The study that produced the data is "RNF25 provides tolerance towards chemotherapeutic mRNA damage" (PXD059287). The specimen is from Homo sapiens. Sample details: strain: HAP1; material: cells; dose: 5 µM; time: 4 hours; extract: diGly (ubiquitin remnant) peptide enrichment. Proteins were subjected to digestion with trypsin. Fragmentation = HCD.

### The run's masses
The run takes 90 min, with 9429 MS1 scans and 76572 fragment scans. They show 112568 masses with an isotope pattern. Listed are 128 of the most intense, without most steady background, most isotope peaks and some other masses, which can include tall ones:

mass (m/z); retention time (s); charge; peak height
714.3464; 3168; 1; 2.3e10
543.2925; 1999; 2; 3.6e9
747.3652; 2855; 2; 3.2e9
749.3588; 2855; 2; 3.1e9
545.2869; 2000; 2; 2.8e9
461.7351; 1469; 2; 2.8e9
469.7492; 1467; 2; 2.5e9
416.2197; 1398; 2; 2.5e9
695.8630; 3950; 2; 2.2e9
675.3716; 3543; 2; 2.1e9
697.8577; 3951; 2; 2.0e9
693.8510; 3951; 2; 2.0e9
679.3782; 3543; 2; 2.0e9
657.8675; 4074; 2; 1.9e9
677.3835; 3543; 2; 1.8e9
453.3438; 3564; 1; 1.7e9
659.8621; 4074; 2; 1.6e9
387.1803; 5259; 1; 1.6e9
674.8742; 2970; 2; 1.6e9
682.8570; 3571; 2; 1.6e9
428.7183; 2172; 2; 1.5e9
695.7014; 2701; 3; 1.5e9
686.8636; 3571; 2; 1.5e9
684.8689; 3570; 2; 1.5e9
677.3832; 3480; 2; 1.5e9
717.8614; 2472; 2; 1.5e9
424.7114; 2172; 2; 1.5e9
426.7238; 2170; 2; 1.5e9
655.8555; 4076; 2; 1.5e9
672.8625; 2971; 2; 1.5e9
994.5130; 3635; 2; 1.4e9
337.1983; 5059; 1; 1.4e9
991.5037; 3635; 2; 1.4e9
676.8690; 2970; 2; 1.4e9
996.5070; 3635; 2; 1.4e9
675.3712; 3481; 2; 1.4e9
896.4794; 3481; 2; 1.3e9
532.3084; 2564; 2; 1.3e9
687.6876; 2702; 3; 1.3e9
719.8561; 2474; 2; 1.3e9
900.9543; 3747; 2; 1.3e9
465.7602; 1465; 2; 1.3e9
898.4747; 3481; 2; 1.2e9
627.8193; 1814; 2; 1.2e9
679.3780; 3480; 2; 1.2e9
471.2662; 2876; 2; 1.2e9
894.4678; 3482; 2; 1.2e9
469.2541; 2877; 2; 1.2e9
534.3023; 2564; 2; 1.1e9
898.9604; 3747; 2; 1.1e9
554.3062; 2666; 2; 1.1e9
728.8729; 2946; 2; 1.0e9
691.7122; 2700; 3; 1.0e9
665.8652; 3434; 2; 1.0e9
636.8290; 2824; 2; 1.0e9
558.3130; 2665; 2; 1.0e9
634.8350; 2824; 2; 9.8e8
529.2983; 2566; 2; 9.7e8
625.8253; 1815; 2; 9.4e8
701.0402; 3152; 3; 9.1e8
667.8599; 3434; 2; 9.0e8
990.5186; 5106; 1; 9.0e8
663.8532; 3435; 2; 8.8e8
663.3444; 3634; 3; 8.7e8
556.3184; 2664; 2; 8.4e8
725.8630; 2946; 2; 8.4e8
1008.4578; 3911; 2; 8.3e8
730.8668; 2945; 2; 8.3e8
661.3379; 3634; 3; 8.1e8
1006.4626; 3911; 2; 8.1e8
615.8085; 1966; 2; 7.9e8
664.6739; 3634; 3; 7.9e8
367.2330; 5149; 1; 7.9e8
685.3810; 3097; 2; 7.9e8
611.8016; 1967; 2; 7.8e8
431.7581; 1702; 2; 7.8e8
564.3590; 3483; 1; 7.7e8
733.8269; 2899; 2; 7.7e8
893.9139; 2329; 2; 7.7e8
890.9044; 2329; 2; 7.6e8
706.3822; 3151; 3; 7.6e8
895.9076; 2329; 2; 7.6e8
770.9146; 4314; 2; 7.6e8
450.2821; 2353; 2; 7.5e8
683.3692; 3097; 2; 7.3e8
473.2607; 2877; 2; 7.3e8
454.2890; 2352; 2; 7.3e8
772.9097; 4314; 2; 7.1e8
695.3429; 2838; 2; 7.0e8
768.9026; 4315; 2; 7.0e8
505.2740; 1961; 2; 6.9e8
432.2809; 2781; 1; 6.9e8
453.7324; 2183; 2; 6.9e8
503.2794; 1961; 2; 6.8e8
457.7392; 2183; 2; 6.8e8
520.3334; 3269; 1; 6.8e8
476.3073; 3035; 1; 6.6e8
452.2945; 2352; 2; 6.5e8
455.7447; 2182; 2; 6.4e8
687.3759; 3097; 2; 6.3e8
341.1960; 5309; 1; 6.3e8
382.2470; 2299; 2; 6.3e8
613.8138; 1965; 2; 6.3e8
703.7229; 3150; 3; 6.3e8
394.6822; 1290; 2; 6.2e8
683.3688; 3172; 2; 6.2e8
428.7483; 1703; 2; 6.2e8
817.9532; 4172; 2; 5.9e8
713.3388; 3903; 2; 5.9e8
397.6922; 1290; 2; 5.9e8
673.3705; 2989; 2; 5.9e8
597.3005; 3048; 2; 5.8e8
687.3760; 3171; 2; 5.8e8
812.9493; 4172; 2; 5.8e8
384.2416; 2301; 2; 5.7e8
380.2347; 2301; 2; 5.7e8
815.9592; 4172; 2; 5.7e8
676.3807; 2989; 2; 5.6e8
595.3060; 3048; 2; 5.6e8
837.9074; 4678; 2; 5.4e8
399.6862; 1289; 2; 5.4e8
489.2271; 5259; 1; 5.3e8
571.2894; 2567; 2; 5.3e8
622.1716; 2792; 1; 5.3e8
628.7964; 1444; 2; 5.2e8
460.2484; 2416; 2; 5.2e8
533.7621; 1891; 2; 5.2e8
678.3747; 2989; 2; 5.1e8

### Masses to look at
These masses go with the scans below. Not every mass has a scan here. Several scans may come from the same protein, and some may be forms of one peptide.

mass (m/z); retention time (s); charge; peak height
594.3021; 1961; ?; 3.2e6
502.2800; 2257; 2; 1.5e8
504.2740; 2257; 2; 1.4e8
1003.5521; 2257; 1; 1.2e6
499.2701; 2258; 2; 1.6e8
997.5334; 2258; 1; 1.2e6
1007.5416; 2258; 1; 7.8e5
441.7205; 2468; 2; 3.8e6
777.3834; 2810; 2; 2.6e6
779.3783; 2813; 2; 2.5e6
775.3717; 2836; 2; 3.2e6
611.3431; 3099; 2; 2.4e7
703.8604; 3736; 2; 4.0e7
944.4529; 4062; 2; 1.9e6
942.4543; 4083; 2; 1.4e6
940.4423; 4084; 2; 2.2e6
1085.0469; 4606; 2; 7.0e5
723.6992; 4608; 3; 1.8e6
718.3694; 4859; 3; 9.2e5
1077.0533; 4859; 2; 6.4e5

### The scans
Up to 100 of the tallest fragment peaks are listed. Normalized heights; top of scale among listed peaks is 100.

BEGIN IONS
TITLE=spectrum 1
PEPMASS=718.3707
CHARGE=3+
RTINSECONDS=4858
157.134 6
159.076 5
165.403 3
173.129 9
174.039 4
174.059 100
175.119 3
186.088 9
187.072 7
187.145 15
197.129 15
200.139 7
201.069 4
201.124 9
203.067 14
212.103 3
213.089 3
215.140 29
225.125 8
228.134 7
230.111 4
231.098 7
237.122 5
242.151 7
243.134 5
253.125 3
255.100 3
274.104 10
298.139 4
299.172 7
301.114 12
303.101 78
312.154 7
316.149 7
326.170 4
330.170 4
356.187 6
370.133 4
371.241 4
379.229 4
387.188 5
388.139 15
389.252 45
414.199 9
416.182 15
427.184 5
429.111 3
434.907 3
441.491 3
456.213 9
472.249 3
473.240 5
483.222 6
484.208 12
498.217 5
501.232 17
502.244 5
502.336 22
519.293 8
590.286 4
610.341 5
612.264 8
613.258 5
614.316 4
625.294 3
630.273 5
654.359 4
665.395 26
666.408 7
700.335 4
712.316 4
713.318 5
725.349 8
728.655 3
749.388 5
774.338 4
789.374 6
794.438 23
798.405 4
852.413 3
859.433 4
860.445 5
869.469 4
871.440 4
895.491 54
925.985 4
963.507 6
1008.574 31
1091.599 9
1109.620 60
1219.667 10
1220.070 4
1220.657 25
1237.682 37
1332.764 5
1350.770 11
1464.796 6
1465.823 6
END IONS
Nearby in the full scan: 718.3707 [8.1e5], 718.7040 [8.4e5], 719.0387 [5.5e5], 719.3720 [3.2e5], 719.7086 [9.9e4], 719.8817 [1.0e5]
Candidates:
* [Acetyl]-MELSDANLQTLTEYLK[GG]K: moderate, 75%
* [Acetyl]-MELSDANLQTLTEYLKK[GG]: very low, 15%
Interpreted peaks for the leading candidate:
159.076,internal DA-CO
173.129,internal LS-CO
174.059,b1
186.088,internal AN
187.072,internal DA
187.145,internal TL-CO
197.129,internal TL-H2O
200.139,internal NL-CO
201.124,internal LS
203.067,internal SD
213.089,internal TE-H2O
215.140,internal TL
225.125,internal EL-H2O
228.134,internal NL
231.098,internal TE
242.151,internal LQ
243.134,internal EL
274.104,internal SDA
298.139,internal LSD-H2O
299.172,internal ANL
301.114,internal DAN
303.101,b2
316.149,internal LSD
371.241,y2-H2O
387.188,internal LSDA
389.252,y2
414.199,internal DANL
416.182,b3
502.336,y3
519.293,internal YLK[GG]
610.341,y9-H2O²⁺
665.395,y4
794.438,y5
860.445,y14-H2O²⁺
895.491,y6
925.985,y15²⁺
1008.574,y7
1091.599,y8-H2O
1109.620,y8
1219.667,y9-H2O
1220.657,y9-NH3
1237.682,y9
1332.764,y10-H2O
1350.770,y10
1464.796,y11

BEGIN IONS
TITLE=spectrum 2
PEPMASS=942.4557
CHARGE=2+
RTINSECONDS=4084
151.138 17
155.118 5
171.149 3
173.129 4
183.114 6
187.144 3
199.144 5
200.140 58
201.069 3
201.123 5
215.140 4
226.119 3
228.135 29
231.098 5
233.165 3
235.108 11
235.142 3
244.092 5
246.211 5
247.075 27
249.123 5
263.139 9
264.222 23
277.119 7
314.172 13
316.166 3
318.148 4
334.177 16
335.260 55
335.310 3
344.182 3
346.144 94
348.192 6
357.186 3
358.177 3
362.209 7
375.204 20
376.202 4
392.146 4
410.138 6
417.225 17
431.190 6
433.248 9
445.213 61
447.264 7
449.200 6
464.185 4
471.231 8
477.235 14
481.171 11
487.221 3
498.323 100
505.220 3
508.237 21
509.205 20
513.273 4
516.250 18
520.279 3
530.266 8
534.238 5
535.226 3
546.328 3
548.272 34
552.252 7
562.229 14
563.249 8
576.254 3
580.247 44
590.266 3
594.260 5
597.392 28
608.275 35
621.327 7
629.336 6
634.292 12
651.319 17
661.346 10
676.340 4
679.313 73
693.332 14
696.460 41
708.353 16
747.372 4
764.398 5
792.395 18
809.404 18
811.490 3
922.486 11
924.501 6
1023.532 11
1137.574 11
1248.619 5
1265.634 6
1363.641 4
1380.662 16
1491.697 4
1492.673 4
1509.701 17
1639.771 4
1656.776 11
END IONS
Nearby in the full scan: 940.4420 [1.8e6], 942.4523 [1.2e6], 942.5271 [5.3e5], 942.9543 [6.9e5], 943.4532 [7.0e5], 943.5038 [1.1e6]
Candidates:
* NLFEDQNTLTSIC[+125.0477]EK[+4.0251]: high, 90%
Interpreted peaks:
151.138,y1
200.140,a2
228.135,b2
358.177,b3-NH3
375.204,b3
392.146,internal FED
487.221,b4-NH3
508.237,y3
621.327,y4
708.353,y5
809.404,y6
922.486,y7
1023.532,y8
1137.574,y9
1248.619,y10-NH3
1265.634,y10
1363.641,y11-NH3
1380.662,y11
1491.697,y12-H2O
1492.673,y12-NH3
1509.701,y12
1656.776,y13

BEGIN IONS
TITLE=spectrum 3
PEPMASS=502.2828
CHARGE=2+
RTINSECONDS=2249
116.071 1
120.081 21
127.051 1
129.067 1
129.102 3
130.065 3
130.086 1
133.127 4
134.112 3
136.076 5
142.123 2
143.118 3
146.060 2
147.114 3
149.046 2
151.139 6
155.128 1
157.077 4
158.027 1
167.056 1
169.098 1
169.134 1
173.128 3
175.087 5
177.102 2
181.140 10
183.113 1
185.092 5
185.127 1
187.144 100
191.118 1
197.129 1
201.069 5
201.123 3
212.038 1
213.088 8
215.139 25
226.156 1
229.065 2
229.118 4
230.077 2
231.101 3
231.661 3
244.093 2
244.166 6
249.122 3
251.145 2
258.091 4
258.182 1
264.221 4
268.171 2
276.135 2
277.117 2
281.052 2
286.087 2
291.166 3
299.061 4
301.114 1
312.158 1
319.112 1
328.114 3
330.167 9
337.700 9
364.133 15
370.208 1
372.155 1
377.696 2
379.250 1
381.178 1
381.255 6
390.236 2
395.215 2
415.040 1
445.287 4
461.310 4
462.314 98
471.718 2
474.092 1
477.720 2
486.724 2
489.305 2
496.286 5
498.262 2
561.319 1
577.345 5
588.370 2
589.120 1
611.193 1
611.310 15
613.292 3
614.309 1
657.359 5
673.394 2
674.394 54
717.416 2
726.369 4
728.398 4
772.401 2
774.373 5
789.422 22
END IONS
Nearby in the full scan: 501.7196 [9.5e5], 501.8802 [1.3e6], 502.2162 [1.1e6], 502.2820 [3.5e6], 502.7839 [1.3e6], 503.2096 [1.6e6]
Candidates:
* TLDPDPAIR[Label:13C(6)]: high, 95%
Interpreted peaks:
169.098,internal PA
181.140,y1
185.092,internal DP-CO
187.144,a2
197.129,b2-H2O
201.123,internal LD-CO
213.088,internal DP
215.139,b2
229.118,internal LD
231.661,y4²⁺
312.158,b3-H2O
328.114,internal DPD
330.167,b3
337.700,y6²⁺
381.178,internal PDPA
395.215,y7²⁺
445.287,y4-NH3
462.314,y4
577.345,y5
674.394,y6
772.401,y7-NH3
789.422,y7

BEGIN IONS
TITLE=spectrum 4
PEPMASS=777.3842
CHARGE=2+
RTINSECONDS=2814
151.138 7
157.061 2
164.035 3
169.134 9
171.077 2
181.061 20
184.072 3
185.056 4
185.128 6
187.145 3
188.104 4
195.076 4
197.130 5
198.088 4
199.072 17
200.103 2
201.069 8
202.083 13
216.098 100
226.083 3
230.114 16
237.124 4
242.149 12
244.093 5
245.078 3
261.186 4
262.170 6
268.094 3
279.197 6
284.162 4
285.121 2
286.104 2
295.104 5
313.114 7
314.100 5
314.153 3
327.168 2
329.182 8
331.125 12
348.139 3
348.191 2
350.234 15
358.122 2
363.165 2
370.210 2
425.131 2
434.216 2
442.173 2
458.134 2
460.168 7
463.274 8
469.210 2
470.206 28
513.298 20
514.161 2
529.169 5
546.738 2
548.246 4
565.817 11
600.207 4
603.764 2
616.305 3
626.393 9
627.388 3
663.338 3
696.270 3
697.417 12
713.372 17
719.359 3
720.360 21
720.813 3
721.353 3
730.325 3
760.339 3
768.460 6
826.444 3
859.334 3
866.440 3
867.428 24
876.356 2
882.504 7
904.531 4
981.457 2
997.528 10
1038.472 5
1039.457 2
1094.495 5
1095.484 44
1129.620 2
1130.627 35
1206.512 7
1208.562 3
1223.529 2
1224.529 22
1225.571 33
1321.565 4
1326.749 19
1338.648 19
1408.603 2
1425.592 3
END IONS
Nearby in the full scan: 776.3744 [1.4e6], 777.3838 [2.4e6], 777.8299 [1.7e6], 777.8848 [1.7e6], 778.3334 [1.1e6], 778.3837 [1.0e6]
Candidates:
* SQIC[+125.0477]DNAALYAQK[+4.0251]: high, 90%
Interpreted peaks:
151.138,y1
188.104,a2
198.088,b2-H2O
199.072,b2-NH3
216.098,b2
261.186,y2-H2O
262.170,y2-NH3
279.197,y2
329.182,b3
348.191,internal ALY
350.234,y3
363.165,internal YAQ
370.210,internal NAAL
458.134,internal C[+125.0477]DN
470.206,internal QIC[+125.0477]
513.298,y4
529.169,internal C[+125.0477]DNA
697.417,y6
768.460,y7
882.504,y8
997.528,y9
1208.562,y10-NH3
1225.571,y10

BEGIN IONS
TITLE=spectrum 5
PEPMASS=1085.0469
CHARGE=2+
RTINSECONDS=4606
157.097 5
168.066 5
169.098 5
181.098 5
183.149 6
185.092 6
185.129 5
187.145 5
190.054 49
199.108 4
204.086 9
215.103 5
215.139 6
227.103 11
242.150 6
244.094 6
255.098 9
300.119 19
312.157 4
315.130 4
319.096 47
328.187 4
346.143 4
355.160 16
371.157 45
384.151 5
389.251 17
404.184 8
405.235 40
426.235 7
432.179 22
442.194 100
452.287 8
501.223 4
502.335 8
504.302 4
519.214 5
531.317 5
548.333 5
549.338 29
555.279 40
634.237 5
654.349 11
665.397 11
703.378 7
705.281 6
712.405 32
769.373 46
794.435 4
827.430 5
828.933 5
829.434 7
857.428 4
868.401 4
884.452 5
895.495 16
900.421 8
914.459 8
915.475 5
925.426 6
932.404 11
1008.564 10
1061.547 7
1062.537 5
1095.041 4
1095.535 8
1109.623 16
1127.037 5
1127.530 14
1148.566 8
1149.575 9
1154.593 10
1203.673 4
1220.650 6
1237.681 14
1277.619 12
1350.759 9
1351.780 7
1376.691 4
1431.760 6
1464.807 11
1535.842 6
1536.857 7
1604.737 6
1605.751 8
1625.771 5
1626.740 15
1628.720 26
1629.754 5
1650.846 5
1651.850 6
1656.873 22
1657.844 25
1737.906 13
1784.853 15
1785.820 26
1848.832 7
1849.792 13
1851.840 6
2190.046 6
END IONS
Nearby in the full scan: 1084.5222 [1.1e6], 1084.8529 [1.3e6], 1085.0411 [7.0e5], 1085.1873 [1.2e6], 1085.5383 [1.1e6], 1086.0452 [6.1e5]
Candidates:
* [Acetyl]-M[Oxidation]ELSDANLQTLTEYLK[GG]K: high, 95%
Interpreted peaks:
190.054,b1
255.098,b2-CH4SO
319.096,b2
389.251,y2
404.184,a3
432.179,b3
502.335,y3
519.214,b4
634.237,b5
665.397,y4
705.281,b6
794.435,y5
868.401,b8-CH4SO
895.495,y6
932.404,b8
1008.564,y7
1109.623,y8
1220.650,y9-NH3
1237.681,y9
1350.759,y10
1464.807,y11
1535.842,y12
1536.857,y12+i
1737.906,y14

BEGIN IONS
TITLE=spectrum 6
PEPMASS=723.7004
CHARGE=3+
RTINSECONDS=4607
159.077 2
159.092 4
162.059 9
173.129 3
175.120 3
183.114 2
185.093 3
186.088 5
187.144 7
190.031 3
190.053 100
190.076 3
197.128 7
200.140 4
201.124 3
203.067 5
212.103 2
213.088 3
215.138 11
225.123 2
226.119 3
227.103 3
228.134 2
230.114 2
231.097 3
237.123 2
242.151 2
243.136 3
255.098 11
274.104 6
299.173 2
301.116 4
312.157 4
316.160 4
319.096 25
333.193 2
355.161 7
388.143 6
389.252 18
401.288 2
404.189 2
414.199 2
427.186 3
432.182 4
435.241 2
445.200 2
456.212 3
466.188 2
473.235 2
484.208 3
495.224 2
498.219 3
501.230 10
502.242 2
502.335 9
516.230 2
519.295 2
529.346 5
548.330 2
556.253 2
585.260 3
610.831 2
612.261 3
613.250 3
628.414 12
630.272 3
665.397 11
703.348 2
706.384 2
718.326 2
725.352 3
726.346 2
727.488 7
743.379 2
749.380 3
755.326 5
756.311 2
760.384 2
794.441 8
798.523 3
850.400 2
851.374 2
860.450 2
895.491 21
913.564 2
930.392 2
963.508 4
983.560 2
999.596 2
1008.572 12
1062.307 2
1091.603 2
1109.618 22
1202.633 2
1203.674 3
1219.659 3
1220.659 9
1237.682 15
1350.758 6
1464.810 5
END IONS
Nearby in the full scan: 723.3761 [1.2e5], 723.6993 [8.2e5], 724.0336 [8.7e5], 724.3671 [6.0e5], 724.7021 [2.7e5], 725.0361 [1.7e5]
The same neutral mass as scan 5, at another charge and at about the same time. Recurring here: scan 5's y4, y5, y6, y7, y8, y9, y10 and y11.
Candidates:
* [Acetyl]-M[Oxidation]ELSDANLQTLTEYLK[GG]K: high, 95%
Interpreted peaks:
162.059,a1
173.129,internal LS-CO
183.114,internal LS-H2O
186.088,internal AN
187.144,internal TL-CO
190.053,b1
197.128,internal TL-H2O
200.140,internal NL-CO
201.124,internal LS
203.067,internal SD
212.103,internal QT-H2O
213.088,internal TE-H2O
215.138,internal TL
225.123,internal EL-H2O
228.134,internal NL
230.114,internal QT
231.097,internal TE
242.151,internal LQ
243.136,internal EL
255.098,b2-CH4SO
274.104,internal SDA
299.173,internal ANL
301.116,internal DAN
319.096,b2
389.252,y2
404.189,a3
414.199,internal DANL
432.182,b3
502.335,y3
519.295,internal YLK[GG]
610.831,y9-NH3²⁺
665.397,y4
755.326,b7-CH4SO
794.441,y5
860.450,y14-H2O²⁺
895.491,y6
1008.572,y7
1091.603,y8-H2O
1109.618,y8
1219.659,y9-H2O
1220.659,y9-NH3
1237.682,y9
1350.758,y10
1464.810,y11

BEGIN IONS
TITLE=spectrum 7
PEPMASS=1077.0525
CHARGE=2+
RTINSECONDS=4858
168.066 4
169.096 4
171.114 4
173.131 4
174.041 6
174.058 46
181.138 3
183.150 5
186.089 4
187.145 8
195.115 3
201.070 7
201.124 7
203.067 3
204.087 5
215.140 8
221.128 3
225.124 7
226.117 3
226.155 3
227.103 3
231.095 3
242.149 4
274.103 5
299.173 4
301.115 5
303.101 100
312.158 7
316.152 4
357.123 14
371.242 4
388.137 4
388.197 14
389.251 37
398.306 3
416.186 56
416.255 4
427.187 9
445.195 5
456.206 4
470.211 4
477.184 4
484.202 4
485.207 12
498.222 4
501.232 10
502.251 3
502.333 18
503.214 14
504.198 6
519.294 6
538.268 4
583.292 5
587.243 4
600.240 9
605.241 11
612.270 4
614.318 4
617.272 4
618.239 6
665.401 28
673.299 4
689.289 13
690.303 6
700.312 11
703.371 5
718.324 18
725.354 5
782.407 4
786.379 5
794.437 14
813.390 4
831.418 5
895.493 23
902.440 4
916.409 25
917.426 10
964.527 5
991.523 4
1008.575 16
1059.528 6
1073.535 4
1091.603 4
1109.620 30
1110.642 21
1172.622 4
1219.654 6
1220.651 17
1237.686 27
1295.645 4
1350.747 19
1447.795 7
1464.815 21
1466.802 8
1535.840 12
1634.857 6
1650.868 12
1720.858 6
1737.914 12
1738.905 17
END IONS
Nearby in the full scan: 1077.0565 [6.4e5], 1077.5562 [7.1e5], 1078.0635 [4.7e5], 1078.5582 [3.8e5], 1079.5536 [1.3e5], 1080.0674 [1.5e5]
Relative to scan 5, the neutral mass is about 15.99 Da lighter. The peaks in common include scan 5's y6, y7, y8, y9, y10, y11, y12 and y14. Shifted by that mass: that scan's b1 to 174.058, b2 to 303.101, b3 to 416.186, b4 to 503.214, b5 to 618.239.
Candidates:
* [Acetyl]-MELSDANLQTLTEYLK[GG]K: high, 90%
Interpreted peaks:
173.131,internal LS-CO
174.058,b1
186.089,internal AN
187.145,internal TL-CO
201.124,internal LS
203.067,internal SD
215.140,internal TL
242.149,internal LQ
274.103,internal SDA
299.173,internal ANL
301.115,internal DAN
303.101,b2
316.152,internal LSD
371.242,y2-H2O
388.197,a3
389.251,y2
416.186,b3
445.195,internal ELSD
485.207,b4-H2O
502.333,y3
503.214,b4
519.294,internal YLK[GG]
600.240,b5-H2O
618.239,b5
665.401,y4
689.289,b6
794.437,y5
895.493,y6
916.409,b8
1008.575,y7
1091.603,y8-H2O
1109.620,y8
1219.654,y9-H2O
1220.651,y9-NH3
1237.686,y9
1350.747,y10
1447.795,y11-NH3
1464.815,y11
1535.840,y12
1650.868,y13
1720.858,y14-NH3
1737.914,y14
1738.905,y14+i

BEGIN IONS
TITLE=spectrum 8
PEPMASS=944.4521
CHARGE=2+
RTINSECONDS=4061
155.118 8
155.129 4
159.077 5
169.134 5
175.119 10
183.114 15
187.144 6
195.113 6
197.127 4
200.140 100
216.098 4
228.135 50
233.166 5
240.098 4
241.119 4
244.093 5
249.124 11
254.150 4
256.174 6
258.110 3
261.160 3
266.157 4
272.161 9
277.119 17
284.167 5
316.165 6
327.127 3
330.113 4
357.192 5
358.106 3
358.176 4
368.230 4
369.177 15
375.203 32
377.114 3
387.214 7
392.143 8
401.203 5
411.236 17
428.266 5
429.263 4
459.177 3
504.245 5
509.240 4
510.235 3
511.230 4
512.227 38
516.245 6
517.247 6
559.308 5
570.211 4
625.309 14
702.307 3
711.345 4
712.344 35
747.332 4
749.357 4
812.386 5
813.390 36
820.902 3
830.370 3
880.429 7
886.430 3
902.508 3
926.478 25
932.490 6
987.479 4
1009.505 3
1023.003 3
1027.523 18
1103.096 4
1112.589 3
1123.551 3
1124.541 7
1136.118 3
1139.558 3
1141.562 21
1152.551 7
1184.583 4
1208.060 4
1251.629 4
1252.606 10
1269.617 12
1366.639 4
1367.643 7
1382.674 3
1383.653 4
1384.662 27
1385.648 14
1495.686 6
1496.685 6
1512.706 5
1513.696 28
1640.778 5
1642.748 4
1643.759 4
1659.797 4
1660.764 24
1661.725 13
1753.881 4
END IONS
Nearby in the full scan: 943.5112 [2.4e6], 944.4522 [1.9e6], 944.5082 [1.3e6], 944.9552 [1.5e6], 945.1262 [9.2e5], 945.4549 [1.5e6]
Relative to scan 2, this peptide measures about 3.99 Da heavier. Shared peaks include scan 2's b2 and b3. Shifted by that mass: that scan's y1 to 155.129, y3 to 512.227, y4 to 625.309, y5 to 712.344, y6 to 813.390.
Candidates:
* NLFEDQNTLTSIC[+125.0477]EK[+8.0142]: high, 90%
Interpreted peaks:
155.129,y1
200.140,a2
216.098,internal NT
228.135,b2
233.166,internal LF-CO
244.093,internal DQ
249.124,internal FE-CO
261.160,internal LF
266.157,y2-H2O
277.119,internal FE
284.167,y2
330.113,internal C[+125.0477]E-CO
357.192,b3-H2O
358.106,internal C[+125.0477]E
358.176,b3-NH3
375.203,b3
392.143,internal FED
504.245,b4
512.227,y3
625.309,y4
712.344,y5
747.332,b6
813.390,y6
926.478,y7
1009.505,y8-H2O
1027.523,y8
1123.551,y9-H2O
1124.541,y9-NH3
1141.562,y9
1252.606,y10-NH3
1269.617,y10
1366.639,y11-H2O
1384.662,y11
1495.686,y12-H2O
1496.685,y12-H2O+i
1513.696,y12
1642.748,y13-H2O
1643.759,y13-H2O+i
1660.764,y13

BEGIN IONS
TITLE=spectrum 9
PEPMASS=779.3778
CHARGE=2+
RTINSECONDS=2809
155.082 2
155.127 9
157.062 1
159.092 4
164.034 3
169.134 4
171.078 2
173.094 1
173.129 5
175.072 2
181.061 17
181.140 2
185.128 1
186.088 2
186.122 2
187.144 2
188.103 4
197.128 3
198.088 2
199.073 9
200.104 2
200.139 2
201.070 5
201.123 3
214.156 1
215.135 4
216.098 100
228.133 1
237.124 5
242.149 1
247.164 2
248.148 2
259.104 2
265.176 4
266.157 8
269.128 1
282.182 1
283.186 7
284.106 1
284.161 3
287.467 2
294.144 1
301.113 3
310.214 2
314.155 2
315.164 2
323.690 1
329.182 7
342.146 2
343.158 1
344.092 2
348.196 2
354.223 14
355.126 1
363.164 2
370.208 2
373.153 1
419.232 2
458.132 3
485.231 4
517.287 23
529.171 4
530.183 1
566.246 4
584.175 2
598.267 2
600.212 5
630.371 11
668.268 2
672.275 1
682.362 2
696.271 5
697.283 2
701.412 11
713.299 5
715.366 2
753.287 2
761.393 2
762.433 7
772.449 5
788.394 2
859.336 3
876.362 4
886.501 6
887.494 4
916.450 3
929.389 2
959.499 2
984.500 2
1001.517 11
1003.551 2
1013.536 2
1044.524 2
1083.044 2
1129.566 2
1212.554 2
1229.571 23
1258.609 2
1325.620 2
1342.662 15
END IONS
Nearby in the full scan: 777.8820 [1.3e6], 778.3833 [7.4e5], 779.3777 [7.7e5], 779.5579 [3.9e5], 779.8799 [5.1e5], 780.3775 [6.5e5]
Relative to scan 4, this peptide measures about 3.99 Da heavier. Shared peaks include that scan's b2 and b3. Moved by the same mass: scan 4's y1 to 155.127, y2 to 283.186, y3 to 354.223, y4 to 517.287, y6 to 701.412.
Candidates:
* SQIC[+125.0477]DNAALYAQK[+8.0142]: high, 90%
Interpreted peaks:
155.127,y1
185.128,internal AL
186.088,internal NA
188.103,a2
198.088,b2-H2O
199.073,b2-NH3
200.104,internal AQ
214.156,internal QI-CO
216.098,b2
242.149,internal QI
265.176,y2-H2O
266.157,y2-NH3
283.186,y2
301.113,internal DNA
314.155,internal IC[+125.0477]-CO
329.182,b3
342.146,internal IC[+125.0477]
344.092,internal C[+125.0477]D
354.223,y3
370.208,internal NAAL
419.232,internal AALY
458.132,internal C[+125.0477]DN
517.287,y4
529.171,internal C[+125.0477]DNA
630.371,y5
672.275,b5
701.412,y6
772.449,y7
984.500,y9-NH3
1001.517,y9
1212.554,y10-NH3
1229.571,y10
1325.620,y11-NH3
1342.662,y11

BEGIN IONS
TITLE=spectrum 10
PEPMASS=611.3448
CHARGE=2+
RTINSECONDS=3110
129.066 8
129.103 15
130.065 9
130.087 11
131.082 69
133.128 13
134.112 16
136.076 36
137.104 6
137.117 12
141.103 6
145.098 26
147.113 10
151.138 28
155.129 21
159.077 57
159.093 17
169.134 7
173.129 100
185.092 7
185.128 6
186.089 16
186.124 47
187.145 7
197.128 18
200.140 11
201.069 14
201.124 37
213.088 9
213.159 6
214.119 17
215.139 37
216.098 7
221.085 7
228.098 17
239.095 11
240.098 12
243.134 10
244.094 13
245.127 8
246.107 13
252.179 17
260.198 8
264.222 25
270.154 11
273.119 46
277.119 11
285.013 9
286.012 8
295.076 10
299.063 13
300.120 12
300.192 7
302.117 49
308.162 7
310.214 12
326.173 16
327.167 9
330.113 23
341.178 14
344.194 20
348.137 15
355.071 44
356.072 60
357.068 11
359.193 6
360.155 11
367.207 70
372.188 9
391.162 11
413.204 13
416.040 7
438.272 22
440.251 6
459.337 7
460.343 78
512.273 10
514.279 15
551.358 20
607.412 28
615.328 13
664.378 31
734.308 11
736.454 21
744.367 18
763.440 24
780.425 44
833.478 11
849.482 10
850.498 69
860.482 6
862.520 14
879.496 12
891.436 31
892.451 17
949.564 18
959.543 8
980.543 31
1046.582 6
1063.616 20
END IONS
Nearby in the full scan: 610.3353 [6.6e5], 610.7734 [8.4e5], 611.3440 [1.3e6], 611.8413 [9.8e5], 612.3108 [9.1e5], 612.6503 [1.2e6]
Candidates:
* SANVNEFPVLK[Label:2H(4)]: very high, 99%
Interpreted peaks:
131.082,a2
133.128,y1-H2O
134.112,y1-NH3
151.138,y1
159.077,b2
245.127,a3
264.222,y2
273.119,b3
310.214,internal PVL
344.194,a4
372.188,b4
391.162,internal NEF
460.343,y4
607.412,y5
736.454,y6
833.478,y7-NH3
850.498,y7
949.564,y8
1046.582,y9-NH3
1063.616,y9

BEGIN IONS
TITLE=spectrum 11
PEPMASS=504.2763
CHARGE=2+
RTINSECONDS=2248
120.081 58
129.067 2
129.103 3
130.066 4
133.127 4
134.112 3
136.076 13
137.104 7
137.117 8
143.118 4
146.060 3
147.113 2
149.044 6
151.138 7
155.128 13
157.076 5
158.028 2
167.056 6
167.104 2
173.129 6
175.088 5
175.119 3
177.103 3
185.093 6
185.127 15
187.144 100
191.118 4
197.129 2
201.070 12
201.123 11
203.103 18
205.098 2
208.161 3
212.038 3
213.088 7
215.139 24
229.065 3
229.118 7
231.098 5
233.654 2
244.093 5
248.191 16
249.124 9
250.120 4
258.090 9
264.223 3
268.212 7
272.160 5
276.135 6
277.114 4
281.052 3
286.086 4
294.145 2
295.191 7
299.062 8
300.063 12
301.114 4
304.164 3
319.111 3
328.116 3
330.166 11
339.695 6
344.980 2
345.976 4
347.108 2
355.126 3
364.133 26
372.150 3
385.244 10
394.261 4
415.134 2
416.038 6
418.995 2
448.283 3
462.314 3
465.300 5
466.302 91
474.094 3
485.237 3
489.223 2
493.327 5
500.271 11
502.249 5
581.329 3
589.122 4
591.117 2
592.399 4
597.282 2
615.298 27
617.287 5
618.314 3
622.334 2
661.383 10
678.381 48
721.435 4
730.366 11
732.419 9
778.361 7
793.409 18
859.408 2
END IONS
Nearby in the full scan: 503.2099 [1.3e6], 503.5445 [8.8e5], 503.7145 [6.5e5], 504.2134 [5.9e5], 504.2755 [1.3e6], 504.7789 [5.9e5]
Compared with scan 3, this peptide measures about 3.99 Da heavier. Shared peaks include scan 3's b2 and b3. Moved by the same mass, divided by the ion's charge: that scan's y1 to 185.127, y4 to 466.302, y4²⁺ to 233.654, y5 to 581.329, y6 to 678.381.
Candidates:
* TLDPDPAIR[Label:13C(6)15N(4)]: very high, 98%
Interpreted peaks:
185.127,y1
187.144,a2
197.129,b2-H2O
215.139,b2
233.654,y4²⁺
328.116,internal DPD
330.166,b3
339.695,y6²⁺
466.302,y4
581.329,y5
678.381,y6
793.409,y7

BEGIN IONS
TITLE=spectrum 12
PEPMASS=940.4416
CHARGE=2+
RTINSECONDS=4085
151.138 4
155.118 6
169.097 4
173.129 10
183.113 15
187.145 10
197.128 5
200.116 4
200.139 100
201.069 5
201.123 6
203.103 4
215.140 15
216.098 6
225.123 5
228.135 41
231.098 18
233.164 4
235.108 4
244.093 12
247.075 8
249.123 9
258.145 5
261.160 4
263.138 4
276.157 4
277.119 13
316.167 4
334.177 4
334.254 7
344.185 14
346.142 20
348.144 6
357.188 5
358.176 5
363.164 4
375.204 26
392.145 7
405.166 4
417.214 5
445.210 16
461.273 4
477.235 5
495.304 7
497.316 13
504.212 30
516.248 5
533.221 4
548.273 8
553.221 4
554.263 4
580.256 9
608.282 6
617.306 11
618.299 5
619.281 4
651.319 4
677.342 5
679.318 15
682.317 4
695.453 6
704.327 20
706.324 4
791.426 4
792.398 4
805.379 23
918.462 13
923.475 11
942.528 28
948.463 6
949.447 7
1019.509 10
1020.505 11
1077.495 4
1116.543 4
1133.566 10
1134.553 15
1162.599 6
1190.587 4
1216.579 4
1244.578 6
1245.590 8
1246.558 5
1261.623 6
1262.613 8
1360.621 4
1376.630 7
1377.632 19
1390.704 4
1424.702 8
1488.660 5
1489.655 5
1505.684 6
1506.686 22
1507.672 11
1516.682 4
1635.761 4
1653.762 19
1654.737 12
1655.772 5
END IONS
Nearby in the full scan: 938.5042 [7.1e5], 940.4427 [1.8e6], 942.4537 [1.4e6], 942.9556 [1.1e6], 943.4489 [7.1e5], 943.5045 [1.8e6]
Compared with scan 2, this peptide measures about 4.03 Da lighter. Shared peaks include that scan's b2 and b3. Moved by the same mass: that scan's y3 to 504.212, y4 to 617.306, y5 to 704.327, y6 to 805.379, y7 to 918.462.
Candidates:
* NLFEDQNTLTSIC[+125.0477]EK: high, 90%
Interpreted peaks:
200.139,a2
228.135,b2
258.145,y2-H2O
276.157,y2
357.188,b3-H2O
358.176,b3-NH3
375.204,b3
392.145,internal FED
504.212,y3
617.306,y4
619.281,b5
704.327,y5
805.379,y6
918.462,y7
1019.509,y8
1020.505,y8+i
1116.543,y9-NH3
1133.566,y9
1244.578,y10-NH3
1245.590,b11-H2O
1246.558,b11-NH3
1261.623,y10
1376.630,y11
1488.660,y12-NH3
1489.655,y12-NH3+i
1505.684,y12

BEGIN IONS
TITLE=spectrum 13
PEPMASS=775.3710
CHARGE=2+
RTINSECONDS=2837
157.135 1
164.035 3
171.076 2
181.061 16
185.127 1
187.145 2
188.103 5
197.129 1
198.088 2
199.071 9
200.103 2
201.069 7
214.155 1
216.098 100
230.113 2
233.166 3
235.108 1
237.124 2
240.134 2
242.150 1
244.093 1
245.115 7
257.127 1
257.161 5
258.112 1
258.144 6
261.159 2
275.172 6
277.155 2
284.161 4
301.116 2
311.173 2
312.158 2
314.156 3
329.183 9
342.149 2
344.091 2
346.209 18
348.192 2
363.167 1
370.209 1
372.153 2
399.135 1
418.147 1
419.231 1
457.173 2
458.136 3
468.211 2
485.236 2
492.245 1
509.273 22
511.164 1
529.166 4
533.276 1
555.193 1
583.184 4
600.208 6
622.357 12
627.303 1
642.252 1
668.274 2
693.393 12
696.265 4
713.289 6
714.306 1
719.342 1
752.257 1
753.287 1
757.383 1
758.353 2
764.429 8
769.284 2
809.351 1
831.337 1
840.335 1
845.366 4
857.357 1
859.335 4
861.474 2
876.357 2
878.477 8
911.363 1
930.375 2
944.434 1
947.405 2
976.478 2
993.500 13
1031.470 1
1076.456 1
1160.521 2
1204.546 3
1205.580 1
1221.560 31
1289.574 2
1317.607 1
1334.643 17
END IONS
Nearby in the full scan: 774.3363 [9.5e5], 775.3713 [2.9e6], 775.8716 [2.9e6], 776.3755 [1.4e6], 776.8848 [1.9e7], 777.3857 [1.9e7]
Relative to scan 4, the neutral mass is about 4.03 Da lighter. The peaks in common include scan 4's b2 and b3. Moved by the same mass: scan 4's y2 to 275.172, y3 to 346.209, y4 to 509.273, y6 to 693.393, y7 to 764.429.
Candidates:
* SQIC[+125.0477]DNAALYAQK: high, 90%
Interpreted peaks:
157.135,internal AL-CO
185.127,internal AL
188.103,a2
198.088,b2-H2O
199.071,b2-NH3
200.103,internal AQ
214.155,internal QI-CO
216.098,b2
235.108,internal YA
242.150,internal QI
257.127,internal NAA
257.161,y2-H2O
258.144,y2-NH3
275.172,y2
277.155,internal LY
301.116,internal DNA
311.173,b3-H2O
312.158,b3-NH3
314.156,internal IC[+125.0477]-CO
329.183,b3
342.149,internal IC[+125.0477]
344.091,internal C[+125.0477]D
346.209,y3
348.192,internal ALY
363.167,internal YAQ
370.209,internal NAAL
372.153,internal DNAA
419.231,internal AALY
457.173,internal IC[+125.0477]D
458.136,internal C[+125.0477]DN
492.245,y4-NH3
509.273,y4
622.357,y5
693.393,y6
764.429,y7
769.284,b6-NH3
878.477,y8
911.363,b8-NH3
976.478,y9-NH3
993.500,y9
1221.560,y10
1317.607,y11-NH3
1334.643,y11

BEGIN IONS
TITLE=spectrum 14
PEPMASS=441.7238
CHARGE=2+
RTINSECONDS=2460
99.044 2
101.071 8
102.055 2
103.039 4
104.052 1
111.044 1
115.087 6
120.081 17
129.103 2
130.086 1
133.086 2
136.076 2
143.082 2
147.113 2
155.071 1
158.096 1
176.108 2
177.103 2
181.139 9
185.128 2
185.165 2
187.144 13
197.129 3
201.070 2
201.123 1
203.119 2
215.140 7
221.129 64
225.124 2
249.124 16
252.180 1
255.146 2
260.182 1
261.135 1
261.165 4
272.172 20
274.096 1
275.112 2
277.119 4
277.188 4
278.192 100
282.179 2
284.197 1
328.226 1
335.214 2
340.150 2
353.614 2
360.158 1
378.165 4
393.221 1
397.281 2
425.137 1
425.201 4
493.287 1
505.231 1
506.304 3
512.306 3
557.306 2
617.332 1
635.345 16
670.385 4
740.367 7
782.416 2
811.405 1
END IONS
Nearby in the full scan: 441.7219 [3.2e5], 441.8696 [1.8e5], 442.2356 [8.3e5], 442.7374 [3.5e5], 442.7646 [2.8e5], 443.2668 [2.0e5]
Candidates:
* AAC[+125.0477]DLVR[+10.0083]: high, 90%
Interpreted peaks:
115.087,a2
143.082,b2
185.128,y1
284.197,y2
397.281,y3
512.306,y4
740.367,y5
811.405,y6

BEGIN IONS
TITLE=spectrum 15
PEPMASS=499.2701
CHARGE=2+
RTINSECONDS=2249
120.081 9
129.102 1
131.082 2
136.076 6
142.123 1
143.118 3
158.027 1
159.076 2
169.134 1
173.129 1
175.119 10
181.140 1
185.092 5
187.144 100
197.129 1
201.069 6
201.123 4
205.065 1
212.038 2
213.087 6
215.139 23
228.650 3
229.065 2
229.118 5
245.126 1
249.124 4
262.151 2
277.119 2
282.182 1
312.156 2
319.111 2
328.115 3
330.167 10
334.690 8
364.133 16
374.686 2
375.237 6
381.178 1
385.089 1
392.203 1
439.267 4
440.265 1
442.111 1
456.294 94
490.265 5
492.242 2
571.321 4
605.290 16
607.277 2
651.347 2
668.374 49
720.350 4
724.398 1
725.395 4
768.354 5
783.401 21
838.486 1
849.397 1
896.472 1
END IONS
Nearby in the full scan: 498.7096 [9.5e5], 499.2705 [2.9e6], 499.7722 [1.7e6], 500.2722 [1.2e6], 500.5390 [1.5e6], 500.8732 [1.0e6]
Against scan 3, the neutral mass is about 6.03 Da lighter. The peaks in common include that scan's b2 and b3. Shifted by that mass, divided by the ion's charge: scan 3's y1 to 175.119, y4 to 456.294, y4²⁺ to 228.650, y5 to 571.321, y6 to 668.374.
Candidates:
* TLDPDPAIR: very high, 99%
Interpreted peaks:
175.119,y1
185.092,internal DP-CO
187.144,a2
197.129,b2-H2O
201.123,internal LD-CO
213.087,internal DP
215.139,b2
228.650,y4²⁺
229.118,internal LD
282.182,internal PAI
312.156,b3-H2O
328.115,internal DPD
330.167,b3
334.690,y6²⁺
381.178,internal PDPA
392.203,y7²⁺
439.267,y4-NH3
456.294,y4
490.265,precursor-H2O²⁺
571.321,y5
651.347,y6-NH3
668.374,y6
783.401,y7

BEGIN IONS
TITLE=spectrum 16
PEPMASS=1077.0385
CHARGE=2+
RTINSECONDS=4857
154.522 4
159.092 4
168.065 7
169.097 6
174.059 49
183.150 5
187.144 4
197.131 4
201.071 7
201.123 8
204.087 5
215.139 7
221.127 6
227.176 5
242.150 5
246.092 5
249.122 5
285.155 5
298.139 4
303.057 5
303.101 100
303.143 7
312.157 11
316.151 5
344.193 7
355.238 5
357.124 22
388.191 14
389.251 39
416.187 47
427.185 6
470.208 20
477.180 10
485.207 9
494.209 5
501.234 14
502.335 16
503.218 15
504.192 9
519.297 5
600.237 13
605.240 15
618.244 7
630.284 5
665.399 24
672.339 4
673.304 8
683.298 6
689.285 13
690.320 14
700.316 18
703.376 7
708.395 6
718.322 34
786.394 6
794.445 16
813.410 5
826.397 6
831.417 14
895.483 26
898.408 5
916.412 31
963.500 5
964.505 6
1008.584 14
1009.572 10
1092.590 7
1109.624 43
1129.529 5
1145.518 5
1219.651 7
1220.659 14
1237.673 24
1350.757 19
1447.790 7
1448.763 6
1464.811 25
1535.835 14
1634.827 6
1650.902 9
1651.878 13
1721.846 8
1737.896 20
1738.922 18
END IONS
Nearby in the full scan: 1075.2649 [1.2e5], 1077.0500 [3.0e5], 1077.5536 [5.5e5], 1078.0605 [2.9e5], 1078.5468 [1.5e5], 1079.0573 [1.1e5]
The same precursor as scan 7 and at about the same time. Shared peaks include that scan's y6, y7, y8, y9, y10, y11, y12 and y14.
Candidates:
* [Acetyl]-MELSDANLQTLTEYLK[GG]K: very high, 99%
Interpreted peaks:
174.059,b1
187.144,internal TL-CO
197.131,internal TL-H2O
201.123,internal LS
215.139,internal TL
242.150,internal LQ
298.139,internal LSD-H2O
303.101,b2
316.151,internal LSD
388.191,a3
389.251,y2
416.187,b3
485.207,b4-H2O
502.335,y3
503.218,b4
519.297,internal YLK[GG]
600.237,b5-H2O
618.244,b5
665.399,y4
689.285,b6
794.445,y5
895.483,y6
898.408,b8-H2O
916.412,b8
1008.584,y7
1092.590,y8-NH3
1109.624,y8
1145.518,b10
1220.659,y9-NH3
1237.673,y9
1350.757,y10
1447.790,y11-NH3
1464.811,y11
1535.835,y12
1737.896,y14

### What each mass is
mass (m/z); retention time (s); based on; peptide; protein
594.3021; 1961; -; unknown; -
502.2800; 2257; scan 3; TLDPDPAIR[Label:13C(6)]; CSE1L
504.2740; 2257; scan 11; TLDPDPAIR[Label:13C(6)15N(4)]; CSE1L
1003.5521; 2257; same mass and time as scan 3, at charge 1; TLDPDPAIR[Label:13C(6)]; CSE1L
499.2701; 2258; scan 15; TLDPDPAIR; CSE1L
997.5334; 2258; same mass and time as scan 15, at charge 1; TLDPDPAIR; CSE1L
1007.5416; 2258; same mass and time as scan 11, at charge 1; TLDPDPAIR[Label:13C(6)15N(4)]; CSE1L
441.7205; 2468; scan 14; AAC[+125.0477]DLVR[+10.0083]; CSE1L
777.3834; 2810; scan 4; SQIC[+125.0477]DNAALYAQK[+4.0251]; CSE1L
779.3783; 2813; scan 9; SQIC[+125.0477]DNAALYAQK[+8.0142]; CSE1L
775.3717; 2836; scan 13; SQIC[+125.0477]DNAALYAQK; CSE1L
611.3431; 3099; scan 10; SANVNEFPVLK[Label:2H(4)]; CSE1L
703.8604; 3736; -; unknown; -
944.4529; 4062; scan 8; NLFEDQNTLTSIC[+125.0477]EK[+8.0142]; CSE1L
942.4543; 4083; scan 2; NLFEDQNTLTSIC[+125.0477]EK[+4.0251]; CSE1L
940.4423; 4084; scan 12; NLFEDQNTLTSIC[+125.0477]EK; CSE1L
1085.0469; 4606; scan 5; [Acetyl]-M[Oxidation]ELSDANLQTLTEYLK[GG]K; CSE1L
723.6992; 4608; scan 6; [Acetyl]-M[Oxidation]ELSDANLQTLTEYLK[GG]K; CSE1L
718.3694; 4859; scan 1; [Acetyl]-MELSDANLQTLTEYLK[GG]K (site uncertain); CSE1L
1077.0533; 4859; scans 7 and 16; [Acetyl]-MELSDANLQTLTEYLK[GG]K; CSE1L

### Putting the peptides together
- Scans 1, 2, 3, 4, 5, 6, 7, 8, 9, 10, 11, 12, 13, 14, 15 and 16: 6 peptides of Exportin-2 (CSE1L, P55060). These scans cover residues 1-26, 269-281, 332-346, 385-391 and 471-481 of its 971 residues.